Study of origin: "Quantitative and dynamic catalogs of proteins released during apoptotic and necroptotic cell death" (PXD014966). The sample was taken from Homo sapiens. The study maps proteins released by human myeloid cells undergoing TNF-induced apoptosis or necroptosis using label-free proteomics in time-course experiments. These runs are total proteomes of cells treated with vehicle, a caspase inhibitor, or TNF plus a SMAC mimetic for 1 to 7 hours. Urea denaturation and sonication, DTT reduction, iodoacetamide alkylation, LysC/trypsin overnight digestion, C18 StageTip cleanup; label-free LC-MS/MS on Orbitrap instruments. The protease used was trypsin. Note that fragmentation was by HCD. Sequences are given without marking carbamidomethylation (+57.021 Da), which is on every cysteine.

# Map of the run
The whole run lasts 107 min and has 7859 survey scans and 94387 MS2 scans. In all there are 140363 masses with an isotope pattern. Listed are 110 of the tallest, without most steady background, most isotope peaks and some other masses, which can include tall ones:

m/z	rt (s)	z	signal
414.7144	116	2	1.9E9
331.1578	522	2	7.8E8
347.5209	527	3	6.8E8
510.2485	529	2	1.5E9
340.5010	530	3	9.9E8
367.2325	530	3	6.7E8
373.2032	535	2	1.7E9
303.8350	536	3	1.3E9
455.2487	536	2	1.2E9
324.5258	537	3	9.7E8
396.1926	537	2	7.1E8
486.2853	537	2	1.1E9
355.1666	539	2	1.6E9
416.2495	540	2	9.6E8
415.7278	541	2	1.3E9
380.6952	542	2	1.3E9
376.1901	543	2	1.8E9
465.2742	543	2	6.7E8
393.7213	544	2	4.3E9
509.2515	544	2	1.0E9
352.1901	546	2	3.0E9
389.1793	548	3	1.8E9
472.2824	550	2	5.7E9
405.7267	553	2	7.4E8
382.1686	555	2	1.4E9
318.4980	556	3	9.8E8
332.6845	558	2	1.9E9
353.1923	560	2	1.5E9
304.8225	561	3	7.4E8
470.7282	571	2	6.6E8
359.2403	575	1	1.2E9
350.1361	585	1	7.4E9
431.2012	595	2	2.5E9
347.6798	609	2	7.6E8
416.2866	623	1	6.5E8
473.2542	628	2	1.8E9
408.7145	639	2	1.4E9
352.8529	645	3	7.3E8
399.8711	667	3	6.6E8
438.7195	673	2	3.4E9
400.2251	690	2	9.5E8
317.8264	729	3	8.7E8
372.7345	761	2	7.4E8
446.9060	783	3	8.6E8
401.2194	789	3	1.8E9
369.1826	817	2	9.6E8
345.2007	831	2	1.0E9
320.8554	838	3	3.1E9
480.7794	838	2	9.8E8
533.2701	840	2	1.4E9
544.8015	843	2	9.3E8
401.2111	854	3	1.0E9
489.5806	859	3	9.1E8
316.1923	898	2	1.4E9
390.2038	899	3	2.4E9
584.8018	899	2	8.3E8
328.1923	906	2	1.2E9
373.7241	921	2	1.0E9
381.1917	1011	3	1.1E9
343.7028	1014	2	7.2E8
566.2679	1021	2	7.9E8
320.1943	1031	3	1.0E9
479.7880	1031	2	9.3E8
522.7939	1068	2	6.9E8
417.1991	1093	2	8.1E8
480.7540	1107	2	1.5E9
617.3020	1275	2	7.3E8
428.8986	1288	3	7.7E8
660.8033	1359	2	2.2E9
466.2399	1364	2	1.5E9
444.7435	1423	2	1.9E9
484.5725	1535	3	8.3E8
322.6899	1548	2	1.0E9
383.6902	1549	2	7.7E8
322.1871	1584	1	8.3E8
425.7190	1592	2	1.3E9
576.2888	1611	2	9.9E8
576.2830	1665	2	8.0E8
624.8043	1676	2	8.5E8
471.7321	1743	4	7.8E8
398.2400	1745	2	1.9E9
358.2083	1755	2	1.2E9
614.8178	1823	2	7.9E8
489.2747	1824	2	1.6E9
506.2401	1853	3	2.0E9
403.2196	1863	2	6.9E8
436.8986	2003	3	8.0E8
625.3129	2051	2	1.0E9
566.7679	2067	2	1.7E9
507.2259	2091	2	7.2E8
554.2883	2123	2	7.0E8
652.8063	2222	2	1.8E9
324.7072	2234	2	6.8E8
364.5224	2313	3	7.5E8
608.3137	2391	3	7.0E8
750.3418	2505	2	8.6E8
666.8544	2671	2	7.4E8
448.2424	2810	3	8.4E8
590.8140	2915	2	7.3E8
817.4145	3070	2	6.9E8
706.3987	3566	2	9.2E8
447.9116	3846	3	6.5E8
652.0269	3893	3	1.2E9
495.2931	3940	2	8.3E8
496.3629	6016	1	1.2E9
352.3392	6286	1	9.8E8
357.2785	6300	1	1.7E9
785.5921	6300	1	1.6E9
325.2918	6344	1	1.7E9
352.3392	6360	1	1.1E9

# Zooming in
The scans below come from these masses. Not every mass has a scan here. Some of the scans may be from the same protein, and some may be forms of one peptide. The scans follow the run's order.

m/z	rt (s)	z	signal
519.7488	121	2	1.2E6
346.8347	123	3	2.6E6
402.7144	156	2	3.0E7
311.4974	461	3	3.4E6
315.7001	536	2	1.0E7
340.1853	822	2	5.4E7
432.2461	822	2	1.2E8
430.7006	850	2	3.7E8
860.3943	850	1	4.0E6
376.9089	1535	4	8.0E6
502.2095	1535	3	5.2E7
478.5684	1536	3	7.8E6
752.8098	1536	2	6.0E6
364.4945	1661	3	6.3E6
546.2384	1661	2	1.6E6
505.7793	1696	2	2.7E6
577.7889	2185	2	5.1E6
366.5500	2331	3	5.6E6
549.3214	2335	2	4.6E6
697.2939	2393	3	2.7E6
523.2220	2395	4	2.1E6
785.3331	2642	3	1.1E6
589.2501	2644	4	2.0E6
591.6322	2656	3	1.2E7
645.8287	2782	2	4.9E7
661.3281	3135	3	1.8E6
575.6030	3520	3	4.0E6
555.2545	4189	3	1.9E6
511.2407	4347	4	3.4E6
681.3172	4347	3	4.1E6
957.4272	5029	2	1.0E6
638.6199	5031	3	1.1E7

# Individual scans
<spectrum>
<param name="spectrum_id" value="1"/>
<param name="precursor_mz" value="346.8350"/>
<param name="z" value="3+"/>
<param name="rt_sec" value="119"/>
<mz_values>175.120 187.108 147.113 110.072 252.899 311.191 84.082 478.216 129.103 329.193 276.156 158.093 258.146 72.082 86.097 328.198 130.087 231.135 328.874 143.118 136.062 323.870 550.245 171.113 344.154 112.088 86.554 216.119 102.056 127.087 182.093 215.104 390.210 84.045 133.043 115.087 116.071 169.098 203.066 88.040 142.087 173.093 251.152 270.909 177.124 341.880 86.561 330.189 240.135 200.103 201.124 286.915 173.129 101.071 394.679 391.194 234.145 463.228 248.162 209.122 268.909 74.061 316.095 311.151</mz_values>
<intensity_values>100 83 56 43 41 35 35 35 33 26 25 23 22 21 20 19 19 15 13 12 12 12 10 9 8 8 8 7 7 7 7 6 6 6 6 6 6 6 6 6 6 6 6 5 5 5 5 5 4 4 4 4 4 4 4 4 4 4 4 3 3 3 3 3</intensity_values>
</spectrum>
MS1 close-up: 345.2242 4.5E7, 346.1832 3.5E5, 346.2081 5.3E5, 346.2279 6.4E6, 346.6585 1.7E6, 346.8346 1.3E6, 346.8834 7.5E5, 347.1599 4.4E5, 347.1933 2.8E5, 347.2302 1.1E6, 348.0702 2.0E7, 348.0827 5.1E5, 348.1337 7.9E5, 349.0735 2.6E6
Matched peaks: 74.061 = immonium T; 84.045 = immonium Q-NH3; 86.097 = immonium L/I; 101.071 = immonium Q; 110.072 = immonium H; 112.088 = immonium R-NH3; 133.043 = immonium C(cam); 158.093 = y1-NH3+; 175.120 = y1+; 251.152 = b2+; 344.154 = y5++; 390.210 = y3+; 394.679 = y6++; 550.245 = y4+
Candidate: HLTHCQSR [0.99]

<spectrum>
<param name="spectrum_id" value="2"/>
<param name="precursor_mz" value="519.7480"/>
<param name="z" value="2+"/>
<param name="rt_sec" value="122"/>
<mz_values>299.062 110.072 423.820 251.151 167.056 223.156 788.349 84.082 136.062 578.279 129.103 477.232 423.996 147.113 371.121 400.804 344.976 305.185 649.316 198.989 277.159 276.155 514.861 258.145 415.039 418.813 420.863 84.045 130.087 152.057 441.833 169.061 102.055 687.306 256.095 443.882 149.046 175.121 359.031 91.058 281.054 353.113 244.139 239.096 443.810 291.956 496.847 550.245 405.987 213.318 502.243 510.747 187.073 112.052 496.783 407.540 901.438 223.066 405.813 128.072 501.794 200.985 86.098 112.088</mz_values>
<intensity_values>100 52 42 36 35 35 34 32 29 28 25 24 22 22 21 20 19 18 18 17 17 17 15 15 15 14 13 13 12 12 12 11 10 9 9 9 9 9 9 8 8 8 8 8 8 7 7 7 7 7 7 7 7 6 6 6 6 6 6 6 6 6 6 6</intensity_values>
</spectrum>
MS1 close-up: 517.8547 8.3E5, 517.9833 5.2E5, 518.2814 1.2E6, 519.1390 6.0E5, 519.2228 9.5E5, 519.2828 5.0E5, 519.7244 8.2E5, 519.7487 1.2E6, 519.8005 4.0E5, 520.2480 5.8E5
The same neutral mass as scan 1, in a different charge state and at about the same time. Shared peaks include that scan's b2+, y1+ and y4+.
Matched peaks: 84.045 = immonium Q-NH3; 86.098 = immonium L/I; 110.072 = immonium H; 112.088 = immonium R-NH3; 175.121 = y1+; 223.156 = a2+; 244.139 = y2-H2O+; 251.151 = b2+; 510.747 = precursor-H2O++; 550.245 = y4+; 687.306 = y5+; 788.349 = y6+; 901.438 = y7+
Candidate: HLTHCQSR [0.99]
Probable second peptide in the scan: EGSDATGDGTK, 2+, precursor 519.22. Ions: 147.113 = y1+; 187.073 = b2+; 305.185 = y3+; 477.232 = y5+; 578.279 = y6+; 649.316 = y7+

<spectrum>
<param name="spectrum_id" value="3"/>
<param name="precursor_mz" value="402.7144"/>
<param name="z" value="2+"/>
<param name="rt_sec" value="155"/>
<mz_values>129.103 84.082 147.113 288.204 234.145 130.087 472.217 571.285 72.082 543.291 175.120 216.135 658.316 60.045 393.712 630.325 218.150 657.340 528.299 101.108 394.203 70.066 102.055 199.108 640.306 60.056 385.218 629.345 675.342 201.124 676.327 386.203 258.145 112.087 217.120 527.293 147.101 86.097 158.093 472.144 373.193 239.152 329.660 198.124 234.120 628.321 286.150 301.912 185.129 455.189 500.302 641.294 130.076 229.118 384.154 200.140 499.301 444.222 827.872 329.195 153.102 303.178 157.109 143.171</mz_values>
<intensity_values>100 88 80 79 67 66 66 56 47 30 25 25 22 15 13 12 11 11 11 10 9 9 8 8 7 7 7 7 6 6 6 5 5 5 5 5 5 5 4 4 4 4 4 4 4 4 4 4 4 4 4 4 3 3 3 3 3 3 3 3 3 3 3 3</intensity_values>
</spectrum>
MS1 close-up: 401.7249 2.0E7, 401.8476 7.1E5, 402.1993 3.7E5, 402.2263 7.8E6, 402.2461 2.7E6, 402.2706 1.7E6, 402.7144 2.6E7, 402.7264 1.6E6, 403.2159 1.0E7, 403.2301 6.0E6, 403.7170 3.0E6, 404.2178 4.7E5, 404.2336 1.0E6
Matched peaks: 60.045 = immonium S; 72.082 = immonium V; 84.082 = immonium K-NH3; 101.108 = immonium K; 102.055 = immonium E; 112.087 = immonium R-NH3; 129.103 = y1-H2O+; 130.087 = y1-NH3+; 147.113 = y1+; 216.135 = y2-H2O+; 217.120 = y2-NH3+; 234.145 = y2+; 258.145 = AVS internal; 286.150 = b2+; 329.660 = b6++; 384.154 = b3-NH3+; 393.712 = precursor-H2O++; 394.203 = precursor-NH3++; 444.222 = a4+; 455.189 = b4-NH3+; 472.217 = b4+; 543.291 = a5+; 571.285 = b5+; 630.325 = a6+; 640.306 = b6-H2O+; 641.294 = b6-NH3+; 658.316 = b6+
Candidate: REDAVSK [0.85]

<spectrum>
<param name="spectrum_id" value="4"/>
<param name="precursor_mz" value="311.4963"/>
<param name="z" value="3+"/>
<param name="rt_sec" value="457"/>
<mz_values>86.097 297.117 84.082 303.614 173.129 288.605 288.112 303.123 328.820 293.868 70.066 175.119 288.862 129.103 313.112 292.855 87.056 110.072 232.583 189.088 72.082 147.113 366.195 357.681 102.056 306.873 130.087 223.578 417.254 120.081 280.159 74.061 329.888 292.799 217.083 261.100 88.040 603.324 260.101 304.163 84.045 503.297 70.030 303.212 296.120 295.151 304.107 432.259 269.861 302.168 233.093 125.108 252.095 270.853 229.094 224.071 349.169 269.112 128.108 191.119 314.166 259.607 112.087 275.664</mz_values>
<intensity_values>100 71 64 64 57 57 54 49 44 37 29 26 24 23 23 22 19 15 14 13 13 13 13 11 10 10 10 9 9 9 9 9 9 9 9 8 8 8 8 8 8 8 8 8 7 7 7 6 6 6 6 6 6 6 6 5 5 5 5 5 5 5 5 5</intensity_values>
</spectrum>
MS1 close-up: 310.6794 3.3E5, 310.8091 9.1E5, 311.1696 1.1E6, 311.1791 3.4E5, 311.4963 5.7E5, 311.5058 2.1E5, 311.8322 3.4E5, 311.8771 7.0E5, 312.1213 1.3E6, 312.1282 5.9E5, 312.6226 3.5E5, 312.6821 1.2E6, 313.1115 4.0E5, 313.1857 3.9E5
Matched peaks: 74.061 = y1++; 84.045 = immonium E-H2O; 84.082 = immonium K-NH3; 86.097 = immonium L/I; 87.056 = immonium N; 88.040 = immonium D; 102.056 = immonium E; 112.087 = immonium R-NH3; 129.103 = y1-H2O+; 130.087 = y1-NH3+; 147.113 = y1+; 173.129 = a2+; 302.168 = y5++; 303.212 = y2+; 357.681 = y6-H2O++; 417.254 = y3+; 603.324 = y5+
Candidate: LSEADNRK [0.80]

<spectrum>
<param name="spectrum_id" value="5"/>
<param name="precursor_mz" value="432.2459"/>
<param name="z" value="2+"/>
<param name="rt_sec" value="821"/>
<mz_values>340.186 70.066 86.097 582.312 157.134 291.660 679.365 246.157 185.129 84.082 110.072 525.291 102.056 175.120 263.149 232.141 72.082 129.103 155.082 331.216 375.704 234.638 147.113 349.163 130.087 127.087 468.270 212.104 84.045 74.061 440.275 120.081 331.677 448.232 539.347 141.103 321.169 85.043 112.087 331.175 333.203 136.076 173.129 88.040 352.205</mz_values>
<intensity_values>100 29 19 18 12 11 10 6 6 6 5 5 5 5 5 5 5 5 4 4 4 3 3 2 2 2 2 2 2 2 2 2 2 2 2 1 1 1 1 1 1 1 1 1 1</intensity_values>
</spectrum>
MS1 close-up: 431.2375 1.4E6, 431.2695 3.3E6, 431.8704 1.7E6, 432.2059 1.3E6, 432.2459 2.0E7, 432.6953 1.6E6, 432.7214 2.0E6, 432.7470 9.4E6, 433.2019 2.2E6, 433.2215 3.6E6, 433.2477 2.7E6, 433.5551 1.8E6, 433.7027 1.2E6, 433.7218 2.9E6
Matched peaks: 70.066 = immonium P; 72.082 = immonium V; 86.097 = immonium L/I; 110.072 = immonium H; 112.087 = immonium R-NH3; 127.087 = PG-CO internal; 155.082 = PG internal; 157.134 = a2+; 175.120 = y1+; 185.129 = b2+; 212.104 = PGG internal; 232.141 = y2+; 234.638 = y4++; 263.149 = y5++; 291.660 = y6++; 331.677 = y7-NH3++; 340.186 = y7++; 349.163 = PGGH internal; 375.704 = y8++; 448.232 = PGGHV internal; 468.270 = y4+; 525.291 = y5+; 582.312 = y6+; 679.365 = y7+
Candidate: LAPGGHVGR [0.99]

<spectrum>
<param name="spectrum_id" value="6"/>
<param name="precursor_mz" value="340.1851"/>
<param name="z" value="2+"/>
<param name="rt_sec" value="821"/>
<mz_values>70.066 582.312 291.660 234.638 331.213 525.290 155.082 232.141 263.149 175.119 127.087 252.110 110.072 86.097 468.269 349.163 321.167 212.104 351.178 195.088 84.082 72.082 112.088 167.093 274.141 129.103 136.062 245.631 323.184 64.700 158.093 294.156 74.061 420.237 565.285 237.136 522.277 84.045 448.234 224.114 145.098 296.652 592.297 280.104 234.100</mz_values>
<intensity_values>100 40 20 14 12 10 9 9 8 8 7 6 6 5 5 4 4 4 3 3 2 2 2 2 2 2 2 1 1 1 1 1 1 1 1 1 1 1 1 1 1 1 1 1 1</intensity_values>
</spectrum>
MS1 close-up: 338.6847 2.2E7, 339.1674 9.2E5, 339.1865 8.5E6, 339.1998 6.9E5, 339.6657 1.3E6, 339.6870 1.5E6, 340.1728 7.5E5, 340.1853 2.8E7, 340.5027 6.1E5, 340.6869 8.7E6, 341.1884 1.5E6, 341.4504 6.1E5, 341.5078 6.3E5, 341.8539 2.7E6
Against scan 5, this peptide measures about 184.12 Da lighter. The two peak together, so the shorter may have broken off the longer in the ion source. Recurring here: that scan's y1+, y2+, y4+, y4++, y5+, y5++, y6+ and y6++.
Matched peaks: 70.066 = immonium P; 72.082 = immonium V; 110.072 = immonium H; 112.088 = immonium R-NH3; 127.087 = a2+; 155.082 = b2+; 158.093 = y1-NH3+; 167.093 = GH-CO internal; 175.119 = y1+; 195.088 = GH internal; 212.104 = b3+; 232.141 = y2+; 234.638 = y4++; 237.136 = HV internal; 252.110 = GGH internal; 263.149 = y5++; 291.660 = y6++; 294.156 = GHV internal; 321.167 = a4+; 331.213 = y3+; 349.163 = b4+; 351.178 = GGHV internal; 420.237 = a5+; 448.234 = b5+; 468.269 = y4+; 525.290 = y5+; 565.285 = y6-NH3+; 582.312 = y6+
Candidate: PGGHVGR [0.99]

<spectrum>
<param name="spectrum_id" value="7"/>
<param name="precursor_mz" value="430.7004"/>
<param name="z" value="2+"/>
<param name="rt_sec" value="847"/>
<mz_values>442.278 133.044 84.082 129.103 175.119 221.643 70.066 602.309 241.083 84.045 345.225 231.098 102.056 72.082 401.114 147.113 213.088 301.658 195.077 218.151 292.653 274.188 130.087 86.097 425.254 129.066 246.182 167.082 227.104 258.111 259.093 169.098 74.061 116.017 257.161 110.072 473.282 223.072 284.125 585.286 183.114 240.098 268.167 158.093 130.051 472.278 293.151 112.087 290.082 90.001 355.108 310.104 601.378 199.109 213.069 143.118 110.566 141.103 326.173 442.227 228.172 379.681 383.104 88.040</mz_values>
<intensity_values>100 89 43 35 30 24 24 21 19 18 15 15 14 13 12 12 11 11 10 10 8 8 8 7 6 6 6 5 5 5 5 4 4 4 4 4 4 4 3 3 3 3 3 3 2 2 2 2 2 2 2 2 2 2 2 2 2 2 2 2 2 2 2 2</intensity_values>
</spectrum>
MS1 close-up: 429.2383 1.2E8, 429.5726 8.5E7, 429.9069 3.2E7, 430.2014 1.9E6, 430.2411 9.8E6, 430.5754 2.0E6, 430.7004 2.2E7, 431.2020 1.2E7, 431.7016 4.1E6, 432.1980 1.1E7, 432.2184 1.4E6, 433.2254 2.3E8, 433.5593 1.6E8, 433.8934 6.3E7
Matched peaks: 70.066 = immonium P; 72.082 = immonium V; 84.045 = immonium E-H2O; 102.056 = a1+; 112.087 = immonium R-NH3; 133.044 = immonium C(cam); 141.103 = PA-CO internal; 158.093 = y1-NH3+; 169.098 = PA internal; 175.119 = y1+; 221.643 = y4++; 231.098 = a2+; 241.083 = b2-H2O+; 257.161 = y2-NH3+; 259.093 = b2+; 268.167 = PAV internal; 274.188 = y2+; 290.082 = EC internal; 301.658 = y5++; 345.225 = y3+; 401.114 = b3-H2O+; 425.254 = y4-NH3+; 442.278 = y4+; 585.286 = y5-NH3+; 602.309 = y5+
Candidate: EECPAVR [0.99]

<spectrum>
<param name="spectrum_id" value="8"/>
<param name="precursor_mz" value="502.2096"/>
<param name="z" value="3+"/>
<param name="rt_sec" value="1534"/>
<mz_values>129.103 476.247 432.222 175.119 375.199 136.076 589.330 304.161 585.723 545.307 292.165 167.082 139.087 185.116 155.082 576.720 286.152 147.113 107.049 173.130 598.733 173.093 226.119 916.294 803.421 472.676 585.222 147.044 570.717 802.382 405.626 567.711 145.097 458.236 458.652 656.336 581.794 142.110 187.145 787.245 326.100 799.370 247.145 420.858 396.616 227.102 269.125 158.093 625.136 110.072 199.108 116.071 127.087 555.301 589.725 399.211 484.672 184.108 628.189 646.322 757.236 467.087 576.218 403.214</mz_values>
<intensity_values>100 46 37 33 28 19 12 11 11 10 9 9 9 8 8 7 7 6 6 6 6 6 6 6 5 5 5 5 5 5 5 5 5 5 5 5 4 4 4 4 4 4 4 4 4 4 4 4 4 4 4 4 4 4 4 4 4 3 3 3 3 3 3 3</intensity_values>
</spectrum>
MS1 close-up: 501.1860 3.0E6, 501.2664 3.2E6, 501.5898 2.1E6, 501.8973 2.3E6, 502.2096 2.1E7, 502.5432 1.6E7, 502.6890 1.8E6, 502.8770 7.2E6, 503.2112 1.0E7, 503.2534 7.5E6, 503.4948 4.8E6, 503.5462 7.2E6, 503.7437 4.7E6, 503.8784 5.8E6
Matched peaks: 136.076 = immonium Y; 158.093 = y1-NH3+; 175.119 = y1+; 286.152 = y2-H2O+; 292.165 = b2+; 304.161 = y2+; 375.199 = y3+; 458.236 = y4-H2O+; 458.652 = b7++; 476.247 = y4+; 589.330 = y5+; 625.136 = PE[Cation:Fe]SEE internal; 787.245 = b6+; 916.294 = b7+
Candidate: YKPESEELTAER plus an iron(III) ion in place of three protons (+52.911 Da), site not determined [0.90]

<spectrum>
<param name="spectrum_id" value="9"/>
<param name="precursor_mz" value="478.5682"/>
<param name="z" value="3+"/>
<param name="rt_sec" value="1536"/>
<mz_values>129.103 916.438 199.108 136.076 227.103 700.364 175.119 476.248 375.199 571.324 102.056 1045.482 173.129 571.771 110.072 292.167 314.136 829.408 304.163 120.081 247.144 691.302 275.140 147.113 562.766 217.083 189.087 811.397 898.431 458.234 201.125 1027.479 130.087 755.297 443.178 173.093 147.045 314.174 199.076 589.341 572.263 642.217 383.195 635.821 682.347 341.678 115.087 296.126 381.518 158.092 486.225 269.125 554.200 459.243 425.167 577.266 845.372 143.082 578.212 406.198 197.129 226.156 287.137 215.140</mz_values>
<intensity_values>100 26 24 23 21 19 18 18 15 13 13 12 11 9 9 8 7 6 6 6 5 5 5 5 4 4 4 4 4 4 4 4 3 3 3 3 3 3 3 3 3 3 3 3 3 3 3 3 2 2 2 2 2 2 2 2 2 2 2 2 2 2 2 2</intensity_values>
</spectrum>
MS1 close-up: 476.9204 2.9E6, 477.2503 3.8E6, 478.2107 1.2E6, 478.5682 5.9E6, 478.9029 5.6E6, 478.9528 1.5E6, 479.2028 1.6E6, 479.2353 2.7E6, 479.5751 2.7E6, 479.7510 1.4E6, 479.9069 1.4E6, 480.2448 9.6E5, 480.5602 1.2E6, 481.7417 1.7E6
Relative to scan 8, this peptide measures about 70.92 Da lighter. Recurring here: scan 8's b2+, y1+, y2+, y3+ and y4+. Moved by the same mass: scan 8's b7+ to 845.372.
Matched peaks: 102.056 = immonium E; 136.076 = immonium Y; 158.092 = y1-NH3+; 173.093 = TA internal; 175.119 = y1+; 189.087 = ES-CO internal; 197.129 = LT-H2O internal; 199.108 = PE-CO internal; 215.140 = LT internal; 217.083 = ES internal; 226.156 = KP internal; 227.103 = PE internal; 275.140 = b2-NH3+; 287.137 = y2-NH3+; 292.167 = b2+; 296.126 = PES-H2O internal; 304.163 = y2+; 314.136 = PES internal; 341.678 = y6-H2O++; 375.199 = y3+; 381.518 = y10+++; 406.198 = y7-H2O++; 443.178 = PESE internal; 458.234 = y4-H2O+; 476.248 = y4+; 562.766 = y10-H2O++; 571.324 = y5-H2O+; 571.771 = y10++; 635.821 = y11++; 682.347 = y6-H2O+; 700.364 = y6+; 811.397 = y7-H2O+; 829.408 = y7+; 845.372 = b7+; 898.431 = y8-H2O+; 916.438 = y8+; 1027.479 = y9-H2O+; 1045.482 = y9+
Candidate: YKPESEE[Dehydrated]LTAER [0.70]; or YKPESEELT[Dehydrated]AER [0.10]
Positional isomers that this scan does not fully resolve.

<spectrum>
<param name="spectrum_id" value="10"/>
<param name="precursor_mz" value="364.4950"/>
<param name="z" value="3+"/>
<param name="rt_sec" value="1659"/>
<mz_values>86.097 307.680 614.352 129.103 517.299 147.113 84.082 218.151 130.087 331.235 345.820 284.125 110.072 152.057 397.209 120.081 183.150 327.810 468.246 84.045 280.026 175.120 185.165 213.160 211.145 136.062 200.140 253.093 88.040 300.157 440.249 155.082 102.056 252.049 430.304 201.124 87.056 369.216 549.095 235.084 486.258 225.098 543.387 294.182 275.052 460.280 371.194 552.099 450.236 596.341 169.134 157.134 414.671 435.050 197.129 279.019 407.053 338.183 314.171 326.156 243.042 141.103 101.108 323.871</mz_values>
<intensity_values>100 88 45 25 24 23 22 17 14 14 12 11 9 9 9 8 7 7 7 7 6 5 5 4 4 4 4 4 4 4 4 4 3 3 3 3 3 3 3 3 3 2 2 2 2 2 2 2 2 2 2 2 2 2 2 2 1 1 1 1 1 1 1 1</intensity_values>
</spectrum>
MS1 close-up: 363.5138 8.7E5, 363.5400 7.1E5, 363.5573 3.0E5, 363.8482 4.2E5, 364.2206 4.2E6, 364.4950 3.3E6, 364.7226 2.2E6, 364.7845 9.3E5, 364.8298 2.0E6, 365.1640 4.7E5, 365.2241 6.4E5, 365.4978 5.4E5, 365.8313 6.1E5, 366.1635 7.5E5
Matched peaks: 84.082 = immonium K-NH3; 86.097 = immonium L/I; 87.056 = immonium N; 88.040 = a1+; 101.108 = immonium K; 110.072 = immonium H; 129.103 = y1-H2O+; 130.087 = y1-NH3+; 147.113 = y1+; 200.140 = y2-H2O+; 201.124 = y2-NH3+; 218.151 = y2+; 225.098 = a2+; 235.084 = b2-H2O+; 253.093 = b2+; 275.052 = b4++; 326.156 = y8+++; 331.235 = y3+; 407.053 = a3+; 430.304 = y4+; 435.050 = b3+; 543.387 = y5+; 549.095 = b4+
Candidate: DHENIVIAK + an iron(III) ion in place of three protons (+52.911 Da) (site open) [0.90]

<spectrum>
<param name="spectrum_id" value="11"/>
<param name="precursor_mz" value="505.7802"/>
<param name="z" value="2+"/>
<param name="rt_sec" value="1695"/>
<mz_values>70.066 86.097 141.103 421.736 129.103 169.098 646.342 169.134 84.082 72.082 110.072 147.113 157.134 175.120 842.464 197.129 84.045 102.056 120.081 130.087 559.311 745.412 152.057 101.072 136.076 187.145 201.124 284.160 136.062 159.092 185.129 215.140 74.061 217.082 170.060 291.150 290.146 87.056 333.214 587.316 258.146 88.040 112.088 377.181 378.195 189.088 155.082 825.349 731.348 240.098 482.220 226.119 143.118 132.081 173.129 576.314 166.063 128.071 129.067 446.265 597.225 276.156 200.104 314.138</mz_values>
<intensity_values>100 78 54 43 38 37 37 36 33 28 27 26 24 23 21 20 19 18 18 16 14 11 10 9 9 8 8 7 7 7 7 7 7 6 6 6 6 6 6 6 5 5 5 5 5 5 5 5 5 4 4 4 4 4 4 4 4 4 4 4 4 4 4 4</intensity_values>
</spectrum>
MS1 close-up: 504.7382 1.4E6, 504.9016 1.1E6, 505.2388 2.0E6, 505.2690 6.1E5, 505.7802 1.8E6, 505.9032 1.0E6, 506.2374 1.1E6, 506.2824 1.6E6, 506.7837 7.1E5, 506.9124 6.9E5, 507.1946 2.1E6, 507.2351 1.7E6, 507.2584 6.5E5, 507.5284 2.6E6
Matched peaks: 70.066 = immonium P; 72.082 = immonium V; 84.045 = immonium E-H2O; 84.082 = immonium K-NH3; 102.056 = immonium E; 129.103 = y1-H2O+; 130.087 = y1-NH3+; 141.103 = a2+; 147.113 = y1+; 169.098 = b2+; 169.134 = PV-CO internal; 189.088 = ES-CO internal; 197.129 = PV internal; 217.082 = ES internal; 284.160 = PVS internal; 314.138 = SPE internal; 333.214 = y3+; 421.736 = y8++; 559.311 = y5+; 646.342 = y6+; 745.412 = y7+; 842.464 = y8+
Candidate: PAPVSPESVK [0.99]

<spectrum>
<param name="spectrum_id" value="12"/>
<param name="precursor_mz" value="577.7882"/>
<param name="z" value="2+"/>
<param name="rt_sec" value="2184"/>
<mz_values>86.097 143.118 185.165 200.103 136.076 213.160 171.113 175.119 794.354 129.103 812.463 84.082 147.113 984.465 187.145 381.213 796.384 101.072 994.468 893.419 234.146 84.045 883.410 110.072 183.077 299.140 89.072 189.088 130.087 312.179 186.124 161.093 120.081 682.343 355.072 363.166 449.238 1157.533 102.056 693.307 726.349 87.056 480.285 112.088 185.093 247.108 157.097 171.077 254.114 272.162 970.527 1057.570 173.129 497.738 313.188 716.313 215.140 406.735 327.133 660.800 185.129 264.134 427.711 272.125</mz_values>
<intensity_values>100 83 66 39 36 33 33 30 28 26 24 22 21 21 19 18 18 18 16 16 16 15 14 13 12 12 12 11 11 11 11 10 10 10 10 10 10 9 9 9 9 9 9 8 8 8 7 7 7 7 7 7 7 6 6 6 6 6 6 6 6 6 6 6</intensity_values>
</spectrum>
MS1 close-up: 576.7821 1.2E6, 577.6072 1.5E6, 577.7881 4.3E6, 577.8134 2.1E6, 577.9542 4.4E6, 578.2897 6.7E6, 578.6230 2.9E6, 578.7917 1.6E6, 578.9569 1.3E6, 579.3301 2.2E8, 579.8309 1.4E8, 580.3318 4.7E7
Matched peaks: 84.082 = immonium K-NH3; 86.097 = immonium L/I; 87.056 = immonium N; 120.081 = immonium F; 129.103 = y1-H2O+; 130.087 = y1-NH3+; 143.118 = a2+; 147.113 = y1+; 171.113 = b2+; 234.146 = y2+; 272.162 = b3+; 381.213 = y3+; 480.285 = y4+; 682.343 = y6+; 796.384 = y7+; 883.410 = y8+; 984.465 = y9+
Candidate: GITSNSDVFSK [0.99]

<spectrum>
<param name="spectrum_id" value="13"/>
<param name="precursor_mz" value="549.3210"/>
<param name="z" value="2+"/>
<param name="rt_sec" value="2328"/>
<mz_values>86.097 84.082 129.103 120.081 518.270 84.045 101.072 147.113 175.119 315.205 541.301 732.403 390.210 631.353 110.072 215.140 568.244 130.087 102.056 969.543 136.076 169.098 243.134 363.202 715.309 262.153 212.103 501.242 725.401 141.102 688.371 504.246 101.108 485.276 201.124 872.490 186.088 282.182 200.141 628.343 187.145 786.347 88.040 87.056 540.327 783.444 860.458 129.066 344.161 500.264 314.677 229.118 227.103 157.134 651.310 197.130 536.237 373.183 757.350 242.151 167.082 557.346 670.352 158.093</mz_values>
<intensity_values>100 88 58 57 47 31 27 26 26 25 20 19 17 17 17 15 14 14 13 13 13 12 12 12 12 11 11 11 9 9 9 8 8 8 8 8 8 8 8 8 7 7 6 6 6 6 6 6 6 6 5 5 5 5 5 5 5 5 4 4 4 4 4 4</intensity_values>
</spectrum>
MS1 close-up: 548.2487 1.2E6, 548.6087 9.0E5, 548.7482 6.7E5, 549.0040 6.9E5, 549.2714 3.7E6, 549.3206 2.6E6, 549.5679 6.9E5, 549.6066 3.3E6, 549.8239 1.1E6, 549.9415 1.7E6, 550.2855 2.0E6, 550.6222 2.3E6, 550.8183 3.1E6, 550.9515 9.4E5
Matched peaks: 84.045 = immonium E-H2O; 84.082 = immonium K-NH3; 86.097 = immonium L/I; 101.108 = a1+; 102.056 = immonium E; 120.081 = immonium F; 129.103 = y1-H2O+; 130.087 = y1-NH3+; 147.113 = y1+; 200.141 = y2-H2O+; 201.124 = y2-NH3+; 282.182 = PAL internal; 315.205 = y3+; 485.276 = y9++; 541.301 = y5+; 557.346 = b5+; 670.352 = y6-H2O+; 688.371 = y6+; 783.444 = b7+; 872.490 = y8+; 969.543 = y9+
Candidate: KPALFPEPAK [0.99]
Probable second peptide in the scan: KYEM[Oxidation]FAQTLQQSR, 3+, precursor 549.27. Ions: 175.119 = y1+; 262.153 = y2+; 390.210 = y3+; 518.270 = y4+; 568.244 = b4+; 631.353 = y5+; 732.403 = y6+; 786.347 = b6+; 860.458 = y7+

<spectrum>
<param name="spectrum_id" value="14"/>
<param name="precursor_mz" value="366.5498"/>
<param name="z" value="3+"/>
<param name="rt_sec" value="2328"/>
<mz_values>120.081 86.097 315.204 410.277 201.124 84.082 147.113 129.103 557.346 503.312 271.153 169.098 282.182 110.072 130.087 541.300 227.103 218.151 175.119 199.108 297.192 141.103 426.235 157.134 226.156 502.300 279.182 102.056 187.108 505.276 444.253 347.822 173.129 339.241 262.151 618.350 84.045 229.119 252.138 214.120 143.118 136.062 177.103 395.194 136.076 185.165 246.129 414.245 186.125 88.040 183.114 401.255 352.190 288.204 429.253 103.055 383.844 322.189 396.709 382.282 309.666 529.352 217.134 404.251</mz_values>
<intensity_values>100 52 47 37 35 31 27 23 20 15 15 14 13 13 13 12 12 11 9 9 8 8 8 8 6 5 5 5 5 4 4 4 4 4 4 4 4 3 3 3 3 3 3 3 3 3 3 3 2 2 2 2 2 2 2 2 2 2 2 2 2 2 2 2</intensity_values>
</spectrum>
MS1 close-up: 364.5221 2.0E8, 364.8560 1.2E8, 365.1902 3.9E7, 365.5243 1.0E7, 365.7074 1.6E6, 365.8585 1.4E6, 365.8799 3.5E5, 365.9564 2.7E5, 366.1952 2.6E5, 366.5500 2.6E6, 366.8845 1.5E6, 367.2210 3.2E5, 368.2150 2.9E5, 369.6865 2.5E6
Same neutral mass as scan 13, at another charge and at about the same time. Shared peaks include that scan's b5+, y1+, y3+ and y5+.
Matched peaks: 84.045 = immonium E-H2O; 84.082 = immonium K-NH3; 86.097 = immonium L/I; 102.056 = immonium E; 120.081 = immonium F; 129.103 = y1-H2O+; 130.087 = y1-NH3+; 141.103 = PA-CO internal; 147.113 = y1+; 169.098 = PA internal; 199.108 = PE-CO internal; 201.124 = y2-NH3+; 218.151 = y2+; 226.156 = b2+; 227.103 = PE internal; 262.151 = y5-H2O++; 271.153 = y5++; 279.182 = b3-H2O+; 282.182 = PAL internal; 297.192 = b3+; 315.204 = y3+; 382.282 = a4+; 395.194 = PEPA internal; 410.277 = b4+; 426.235 = y4-H2O+; 429.253 = PALF internal; 529.352 = a5+; 541.300 = y5+; 557.346 = b5+
Candidate: KPALFPEPAK [0.99]

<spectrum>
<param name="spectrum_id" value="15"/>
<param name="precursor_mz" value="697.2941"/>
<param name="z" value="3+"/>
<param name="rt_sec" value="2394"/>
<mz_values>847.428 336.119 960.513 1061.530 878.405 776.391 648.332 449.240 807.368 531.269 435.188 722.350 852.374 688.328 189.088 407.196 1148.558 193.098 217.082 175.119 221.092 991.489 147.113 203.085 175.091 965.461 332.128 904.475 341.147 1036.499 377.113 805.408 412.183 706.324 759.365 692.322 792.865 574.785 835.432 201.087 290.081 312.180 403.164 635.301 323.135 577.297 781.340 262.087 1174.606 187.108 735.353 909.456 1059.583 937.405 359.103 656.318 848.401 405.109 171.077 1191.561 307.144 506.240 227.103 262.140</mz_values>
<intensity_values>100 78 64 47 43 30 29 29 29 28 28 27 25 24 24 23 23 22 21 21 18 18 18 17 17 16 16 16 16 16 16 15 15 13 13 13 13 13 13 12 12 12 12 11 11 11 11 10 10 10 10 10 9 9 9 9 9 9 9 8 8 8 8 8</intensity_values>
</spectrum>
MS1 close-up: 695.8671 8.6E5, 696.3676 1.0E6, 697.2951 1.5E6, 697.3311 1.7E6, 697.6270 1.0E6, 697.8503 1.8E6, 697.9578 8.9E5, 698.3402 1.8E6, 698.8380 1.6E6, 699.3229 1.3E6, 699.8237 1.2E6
Matched peaks: 175.119 = y1+; 189.088 = a2+; 217.082 = b2+; 312.180 = y2+; 359.103 = b3-H2O+; 377.113 = b3+; 405.109 = CED internal; 449.240 = y3+; 531.269 = y8++; 574.785 = y9++; 656.318 = y10++; 722.350 = y5+; 735.353 = y12++; 792.865 = y13++; 835.432 = y6+; 937.405 = y15++; 1061.530 = y8+; 1148.558 = y9+
Candidate: SECEDGTYSPEISWHHR [0.99]

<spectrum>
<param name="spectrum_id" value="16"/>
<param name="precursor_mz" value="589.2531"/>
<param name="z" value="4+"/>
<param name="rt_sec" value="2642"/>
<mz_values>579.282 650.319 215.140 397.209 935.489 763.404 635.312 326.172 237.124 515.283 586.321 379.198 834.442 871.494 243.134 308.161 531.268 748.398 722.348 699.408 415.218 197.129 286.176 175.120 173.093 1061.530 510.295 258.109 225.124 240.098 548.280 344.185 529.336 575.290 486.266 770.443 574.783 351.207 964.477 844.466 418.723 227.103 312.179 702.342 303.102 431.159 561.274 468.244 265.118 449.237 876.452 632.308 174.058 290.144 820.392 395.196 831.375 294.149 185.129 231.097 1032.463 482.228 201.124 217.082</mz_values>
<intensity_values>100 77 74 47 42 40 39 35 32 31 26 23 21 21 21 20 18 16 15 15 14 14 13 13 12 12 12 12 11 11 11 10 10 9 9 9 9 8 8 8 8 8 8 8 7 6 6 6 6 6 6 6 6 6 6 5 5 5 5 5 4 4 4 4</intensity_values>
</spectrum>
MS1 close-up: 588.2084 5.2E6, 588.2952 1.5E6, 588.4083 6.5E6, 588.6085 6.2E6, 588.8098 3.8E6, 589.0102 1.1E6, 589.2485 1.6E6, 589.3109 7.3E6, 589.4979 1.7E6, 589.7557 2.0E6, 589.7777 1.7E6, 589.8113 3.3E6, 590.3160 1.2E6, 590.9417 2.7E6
Relative to scan 15, the neutral mass is about 264.12 Da heavier. The peaks in common include scan 15's y1+, y2+, y3+, y5+, y8+, y8++ and y9++.
Matched peaks: 175.120 = y1+; 225.124 = y3++; 237.124 = a2+; 265.118 = b2+; 312.179 = y2+; 449.237 = y3+; 531.268 = y8++; 574.783 = y9++; 575.290 = y9++ M+1; 635.312 = y4+; 722.348 = y5+; 964.477 = y7+; 1061.530 = y8+
Candidate: TYSECEDGTYSPEISWHHR [0.90]
Probable second peptide in the scan: EITALAPSTM[Oxidation]K, 2+, precursor 589.31. Ions: 243.134 = b2+; 294.149 = y2+; 344.185 = b3+; 395.196 = y3+; 415.218 = b4+; 482.228 = y4+; 579.282 = y5+; 650.319 = y6+; 763.404 = y7+; 834.442 = y8+; 935.489 = y9+

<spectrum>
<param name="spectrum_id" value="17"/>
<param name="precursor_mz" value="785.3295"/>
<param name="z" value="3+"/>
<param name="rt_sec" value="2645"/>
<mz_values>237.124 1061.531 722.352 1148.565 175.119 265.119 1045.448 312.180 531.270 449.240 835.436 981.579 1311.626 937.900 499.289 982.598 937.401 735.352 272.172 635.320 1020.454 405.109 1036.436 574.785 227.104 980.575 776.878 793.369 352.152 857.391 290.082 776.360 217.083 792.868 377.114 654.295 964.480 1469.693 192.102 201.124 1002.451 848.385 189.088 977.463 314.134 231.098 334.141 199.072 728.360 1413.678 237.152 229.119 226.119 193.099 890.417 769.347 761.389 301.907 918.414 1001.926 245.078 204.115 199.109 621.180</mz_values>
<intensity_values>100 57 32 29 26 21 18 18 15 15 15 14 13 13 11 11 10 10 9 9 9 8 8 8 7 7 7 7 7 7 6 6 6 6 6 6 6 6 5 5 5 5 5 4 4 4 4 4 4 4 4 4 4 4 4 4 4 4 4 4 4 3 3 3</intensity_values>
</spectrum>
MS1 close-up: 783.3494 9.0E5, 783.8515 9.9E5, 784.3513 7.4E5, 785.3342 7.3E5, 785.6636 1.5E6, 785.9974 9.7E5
Same neutral mass as scan 16, in a different charge state and at about the same time. Shared peaks include that scan's y2+, y3+, y4+, y5+, y7+, y8+, y8++ and y9++.
Matched peaks: 175.119 = y1+; 189.088 = SE-CO internal; 199.072 = SE-H2O internal; 199.109 = PE-CO internal; 201.124 = IS internal; 217.083 = SE internal; 227.104 = PE internal; 237.124 = a2+; 245.078 = ED internal; 265.119 = b2+; 290.082 = EC internal; 312.180 = y2+; 314.134 = SPE internal; 334.141 = b3-H2O+; 352.152 = b3+; 377.114 = SEC internal; 405.109 = CED internal; 449.240 = y3+; 531.270 = y8++; 574.785 = y9++; 635.320 = y4+; 722.352 = y5+; 735.352 = y12++; 792.868 = y13++; 793.369 = y13++ M+1; 835.436 = y6+; 848.385 = y14-H2O++; 857.391 = y14++; 937.401 = y15++; 937.900 = y15++ M+1; 964.480 = y7+; 1001.926 = y16++; 1036.436 = y17-H2O++; 1045.448 = y17++; 1061.531 = y8+; 1148.565 = y9+; 1311.626 = y10+; 1469.693 = y12+
Candidate: TYSECEDGTYSPEISWHHR [0.99]

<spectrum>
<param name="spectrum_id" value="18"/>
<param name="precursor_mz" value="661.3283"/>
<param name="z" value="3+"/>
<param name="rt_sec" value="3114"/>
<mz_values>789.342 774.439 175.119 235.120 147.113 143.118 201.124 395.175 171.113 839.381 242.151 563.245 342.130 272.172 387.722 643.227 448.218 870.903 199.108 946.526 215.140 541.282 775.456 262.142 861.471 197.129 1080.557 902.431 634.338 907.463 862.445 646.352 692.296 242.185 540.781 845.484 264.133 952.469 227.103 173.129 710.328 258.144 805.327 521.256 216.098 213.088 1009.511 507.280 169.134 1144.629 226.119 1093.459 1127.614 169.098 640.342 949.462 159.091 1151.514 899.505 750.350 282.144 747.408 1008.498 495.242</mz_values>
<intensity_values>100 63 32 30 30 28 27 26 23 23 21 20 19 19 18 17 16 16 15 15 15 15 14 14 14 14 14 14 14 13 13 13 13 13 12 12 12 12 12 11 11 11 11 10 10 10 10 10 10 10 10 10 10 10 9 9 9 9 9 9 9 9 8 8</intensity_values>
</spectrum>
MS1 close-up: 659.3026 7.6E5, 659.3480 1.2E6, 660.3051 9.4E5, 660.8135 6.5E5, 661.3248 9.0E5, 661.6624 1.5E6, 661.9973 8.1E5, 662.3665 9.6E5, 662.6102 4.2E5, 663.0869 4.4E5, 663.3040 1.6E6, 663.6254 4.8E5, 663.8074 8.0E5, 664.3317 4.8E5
Matched peaks: 147.113 = y1+; 159.091 = immonium W; 216.098 = y3-NH3++; 242.185 = b2+; 262.142 = y2+; 342.130 = PED internal; 395.175 = y6++; 448.218 = y3+; 495.242 = PHLM[Oxidation] internal; 540.781 = b9++; 541.282 = b9++ M+1; 563.245 = y4+; 692.296 = y5+; 710.328 = PHLM[Oxidation]SQ internal; 789.342 = y6+; 870.903 = y14++; 902.431 = y7+; 1080.557 = b9+
Candidate: IKPHLM[Oxidation]SQELPEDWDK [0.99]
Probable second peptide in the scan: LQQQAALSPTTAPAVSSVSK, 3+, precursor 662.03. Ions: 242.151 = b2+; 507.280 = y5+; 640.342 = b6+; 774.439 = y8+; 946.526 = y10+; 1144.629 = y12+

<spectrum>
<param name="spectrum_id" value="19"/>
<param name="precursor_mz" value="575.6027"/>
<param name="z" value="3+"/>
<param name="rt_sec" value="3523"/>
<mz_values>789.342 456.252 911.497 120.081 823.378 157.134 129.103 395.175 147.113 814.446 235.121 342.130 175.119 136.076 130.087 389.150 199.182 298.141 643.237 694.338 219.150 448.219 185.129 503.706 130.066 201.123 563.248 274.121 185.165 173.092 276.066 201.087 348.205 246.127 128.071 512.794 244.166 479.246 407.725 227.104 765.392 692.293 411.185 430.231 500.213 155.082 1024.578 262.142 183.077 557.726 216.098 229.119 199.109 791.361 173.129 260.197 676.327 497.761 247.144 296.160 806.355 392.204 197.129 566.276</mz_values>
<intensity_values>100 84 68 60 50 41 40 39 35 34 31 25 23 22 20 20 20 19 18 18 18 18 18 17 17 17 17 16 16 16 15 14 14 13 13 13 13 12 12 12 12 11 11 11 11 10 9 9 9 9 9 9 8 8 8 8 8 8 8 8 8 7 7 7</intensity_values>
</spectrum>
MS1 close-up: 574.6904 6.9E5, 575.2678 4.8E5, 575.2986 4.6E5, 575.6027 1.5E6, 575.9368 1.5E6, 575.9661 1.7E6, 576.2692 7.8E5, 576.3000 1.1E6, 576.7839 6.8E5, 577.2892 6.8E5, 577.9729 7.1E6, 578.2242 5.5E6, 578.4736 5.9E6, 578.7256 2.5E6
Relative to scan 18, the neutral mass is about 257.18 Da lighter. Shared peaks include that scan's y1+, y2+, y3+, y4+, y5+, y6+ and y6++. Moved by the same mass: that scan's b9+ to 823.378 (b7+ here).
Matched peaks: 129.103 = y1-H2O+; 130.087 = y1-NH3+; 147.113 = y1+; 216.098 = y3-NH3++; 235.121 = b2+; 262.142 = y2+; 342.130 = PED internal; 348.205 = b3+; 395.175 = y6++; 448.219 = y3+; 479.246 = b4+; 563.248 = y4+; 566.276 = b5+; 643.237 = PEDWD internal; 676.327 = b6-H2O+; 692.293 = y5+; 694.338 = b6+; 789.342 = y6+; 806.355 = b7-NH3+; 823.378 = b7+
Candidate: PHLMSQELPEDWDK [0.99]

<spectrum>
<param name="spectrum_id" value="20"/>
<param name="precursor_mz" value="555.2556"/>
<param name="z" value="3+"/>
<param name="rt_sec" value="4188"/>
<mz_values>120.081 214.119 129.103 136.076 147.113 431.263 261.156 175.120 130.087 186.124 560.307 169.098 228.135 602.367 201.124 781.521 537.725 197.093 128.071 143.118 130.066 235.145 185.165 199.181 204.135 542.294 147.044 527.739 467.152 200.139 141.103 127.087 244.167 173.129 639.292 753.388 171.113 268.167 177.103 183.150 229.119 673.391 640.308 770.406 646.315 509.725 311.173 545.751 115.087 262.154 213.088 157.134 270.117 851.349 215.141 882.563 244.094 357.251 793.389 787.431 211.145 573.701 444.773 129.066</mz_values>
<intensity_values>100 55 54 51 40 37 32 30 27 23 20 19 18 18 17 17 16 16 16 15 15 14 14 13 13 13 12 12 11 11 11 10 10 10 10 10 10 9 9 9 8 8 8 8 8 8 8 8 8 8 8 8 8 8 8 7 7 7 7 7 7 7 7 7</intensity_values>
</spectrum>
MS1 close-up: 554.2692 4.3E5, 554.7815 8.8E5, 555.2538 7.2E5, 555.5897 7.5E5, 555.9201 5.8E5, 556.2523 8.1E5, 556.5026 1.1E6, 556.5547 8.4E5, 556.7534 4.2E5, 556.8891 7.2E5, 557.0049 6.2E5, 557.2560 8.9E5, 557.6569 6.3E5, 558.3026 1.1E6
Matched peaks: 129.103 = y1-H2O+; 130.087 = y1-NH3+; 147.113 = y1+; 186.124 = a2+; 197.093 = b2-NH3+; 204.135 = y2+; 214.119 = b2+; 228.135 = GLG internal; 261.156 = y3+; 431.263 = y5+; 542.294 = y6-H2O+; 560.307 = y6+; 673.391 = y7+; 770.406 = y8-NH3+; 787.431 = y8+
Candidate: VNVEAPDVNLEGLGGK with an iron(III) ion in place of three protons (+52.911 Da) (unlocalised) [0.90]

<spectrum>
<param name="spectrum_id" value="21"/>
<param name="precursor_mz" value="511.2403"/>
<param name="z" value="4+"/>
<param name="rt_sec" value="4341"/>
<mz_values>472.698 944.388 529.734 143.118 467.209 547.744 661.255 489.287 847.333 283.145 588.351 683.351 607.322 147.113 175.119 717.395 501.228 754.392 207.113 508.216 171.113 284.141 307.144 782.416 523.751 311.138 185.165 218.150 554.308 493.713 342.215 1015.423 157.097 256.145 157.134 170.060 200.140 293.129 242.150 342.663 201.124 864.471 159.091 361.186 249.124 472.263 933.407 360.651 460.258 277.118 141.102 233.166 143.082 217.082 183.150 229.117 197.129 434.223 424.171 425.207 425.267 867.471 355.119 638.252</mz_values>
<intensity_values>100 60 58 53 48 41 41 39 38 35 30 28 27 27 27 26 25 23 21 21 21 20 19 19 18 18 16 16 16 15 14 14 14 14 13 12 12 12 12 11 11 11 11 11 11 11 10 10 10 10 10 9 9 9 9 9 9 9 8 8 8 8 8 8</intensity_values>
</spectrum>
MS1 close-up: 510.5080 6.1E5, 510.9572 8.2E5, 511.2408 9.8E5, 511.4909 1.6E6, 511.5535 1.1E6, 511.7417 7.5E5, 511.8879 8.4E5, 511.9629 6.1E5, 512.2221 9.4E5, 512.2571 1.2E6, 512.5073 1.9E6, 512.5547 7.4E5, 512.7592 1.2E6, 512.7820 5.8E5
Matched peaks: 147.113 = y1+; 159.091 = immonium W; 307.144 = y2+; 342.215 = b3+; 355.119 = CGH internal; 361.186 = NVF internal; 424.171 = y6++; 460.258 = NVFV internal; 472.698 = y7++; 489.287 = b4+; 501.228 = y4+; 508.216 = y8++; 588.351 = b5+; 638.252 = PWCGH internal; 661.255 = y5+; 717.395 = b6+; 847.333 = y6+; 864.471 = b7+; 944.388 = y7+; 1015.423 = y8+
Candidate: KNVFVEFYAPWCGHCK [0.99]

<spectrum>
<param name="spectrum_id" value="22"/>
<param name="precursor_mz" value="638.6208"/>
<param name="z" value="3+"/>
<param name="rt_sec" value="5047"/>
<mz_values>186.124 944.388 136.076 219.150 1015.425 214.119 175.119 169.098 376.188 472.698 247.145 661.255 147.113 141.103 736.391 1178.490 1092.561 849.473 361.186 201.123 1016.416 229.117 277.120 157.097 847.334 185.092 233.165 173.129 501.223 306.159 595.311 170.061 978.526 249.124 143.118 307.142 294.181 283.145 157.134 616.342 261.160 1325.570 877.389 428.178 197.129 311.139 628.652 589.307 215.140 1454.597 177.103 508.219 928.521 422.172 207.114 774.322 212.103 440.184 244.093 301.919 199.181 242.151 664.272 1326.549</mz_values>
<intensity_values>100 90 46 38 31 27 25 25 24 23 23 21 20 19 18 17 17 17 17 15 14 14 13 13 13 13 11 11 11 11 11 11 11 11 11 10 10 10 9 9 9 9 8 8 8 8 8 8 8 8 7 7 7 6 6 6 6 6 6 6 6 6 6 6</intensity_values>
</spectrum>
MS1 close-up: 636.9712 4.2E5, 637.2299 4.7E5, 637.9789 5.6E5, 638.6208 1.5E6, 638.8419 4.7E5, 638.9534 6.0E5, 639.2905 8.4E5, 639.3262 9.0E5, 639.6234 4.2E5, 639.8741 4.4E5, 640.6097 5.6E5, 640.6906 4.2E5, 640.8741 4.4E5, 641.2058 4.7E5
Compared with scan 21, the neutral mass is about 128.09 Da lighter. Recurring here: scan 21's y2+, y4+, y5+, y6+, y7+, y7++, y8+ and y8++. Moved by the same mass: scan 21's b3+ to 214.119 (b2+ here), b4+ to 361.186 (b3+ here).
Matched peaks: 136.076 = immonium Y; 141.103 = AP-CO internal; 147.113 = y1+; 169.098 = AP internal; 186.124 = a2+; 201.123 = VE-CO internal; 214.119 = b2+; 219.150 = VF-CO internal; 229.117 = VE internal; 247.145 = VF internal; 249.124 = EF-CO internal; 277.120 = EF internal; 283.145 = FY-CO internal; 307.142 = y2+; 311.139 = FY internal; 361.186 = b3+; 376.188 = FVE internal; 422.172 = EFY-H2O internal; 440.184 = EFY internal; 472.698 = y7++; 501.223 = y4+; 508.219 = y8++; 661.255 = y5+; 847.334 = y6+; 944.388 = y7+; 1015.425 = y8+; 1178.490 = y9+; 1325.570 = y10+; 1454.597 = y11+
Candidate: NVFVEFYAPWCGHCK [0.99]

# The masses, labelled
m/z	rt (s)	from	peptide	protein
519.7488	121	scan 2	HLTHCQSR	CHAMP1
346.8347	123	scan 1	HLTHCQSR	CHAMP1
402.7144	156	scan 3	REDAVSK	SSR3
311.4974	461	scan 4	LSEADNRK (uncertain)	SSR3, if the peptide is right
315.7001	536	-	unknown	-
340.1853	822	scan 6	PGGHVGR	RPL4
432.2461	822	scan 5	LAPGGHVGR	RPL4
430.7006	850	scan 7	EECPAVR	P4HB
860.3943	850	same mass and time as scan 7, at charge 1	EECPAVR	P4HB
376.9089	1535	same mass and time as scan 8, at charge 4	YKPESEELTAER with an iron(III) ion in place of three protons (+52.911 Da) (unlocalised)	P4HB
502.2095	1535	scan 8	YKPESEELTAER + an iron(III) ion in place of three protons (+52.911 Da) (site open)	P4HB
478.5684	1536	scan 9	YKPESEE[Dehydrated]LTAER (site uncertain)	P4HB
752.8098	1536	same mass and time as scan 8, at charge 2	YKPESEELTAER, carrying an iron(III) ion in place of three protons (+52.911 Da) at an undetermined site	P4HB
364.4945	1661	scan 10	DHENIVIAK and an iron(III) ion in place of three protons (+52.911 Da), position not fixed by the fragments	P4HB
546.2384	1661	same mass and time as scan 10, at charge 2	DHENIVIAK with an iron(III) ion in place of three protons (+52.911 Da); the site is not settled	P4HB
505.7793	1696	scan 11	PAPVSPESVK	CHAMP1
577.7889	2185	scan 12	GITSNSDVFSK	P4HB
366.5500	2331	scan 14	KPALFPEPAK	CHAMP1
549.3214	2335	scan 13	KPALFPEPAK	CHAMP1
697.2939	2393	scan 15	SECEDGTYSPEISWHHR	PTDSS1
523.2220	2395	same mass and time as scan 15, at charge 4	SECEDGTYSPEISWHHR	PTDSS1
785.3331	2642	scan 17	TYSECEDGTYSPEISWHHR	PTDSS1
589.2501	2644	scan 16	TYSECEDGTYSPEISWHHR	PTDSS1
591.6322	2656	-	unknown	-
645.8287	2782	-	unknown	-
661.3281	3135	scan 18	IKPHLM[Oxidation]SQELPEDWDK	P4HB
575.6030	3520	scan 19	PHLMSQELPEDWDK	P4HB
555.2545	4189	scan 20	VNVEAPDVNLEGLGGK, carrying an iron(III) ion in place of three protons (+52.911 Da) at an undetermined site	AHNAK
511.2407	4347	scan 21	KNVFVEFYAPWCGHCK	P4HB
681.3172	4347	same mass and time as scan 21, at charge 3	KNVFVEFYAPWCGHCK	P4HB
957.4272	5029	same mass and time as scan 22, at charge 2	NVFVEFYAPWCGHCK	P4HB
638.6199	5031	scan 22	NVFVEFYAPWCGHCK	P4HB

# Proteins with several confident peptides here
- Scans 1, 2, 11, 13 and 14: 3 peptides of Chromosome alignment-maintaining phosphoprotein 1 (CHAMP1, Q96JM3). These scans cover residues 210-219, 527-536 and 783-790 of its 812 residues.
- Scans 5 and 6: 2 peptides of Large ribosomal subunit protein uL4 (RPL4, P36578). These scans cover residues 240-248 of its 427 residues.
- Scans 7, 8, 9, 10, 12, 18, 19, 21 and 22: 8 peptides of Protein disulfide-isomerase (P4HB, P07237). These scans cover residues 185-195, 310-316, 327-338, 351-366, 386-401 and 416-424 of its 508 residues.
- Scans 15, 16 and 17: 2 peptides of Phosphatidylserine synthase 1 (PTDSS1, P48651). These scans cover residues 415-433 of its 473 residues.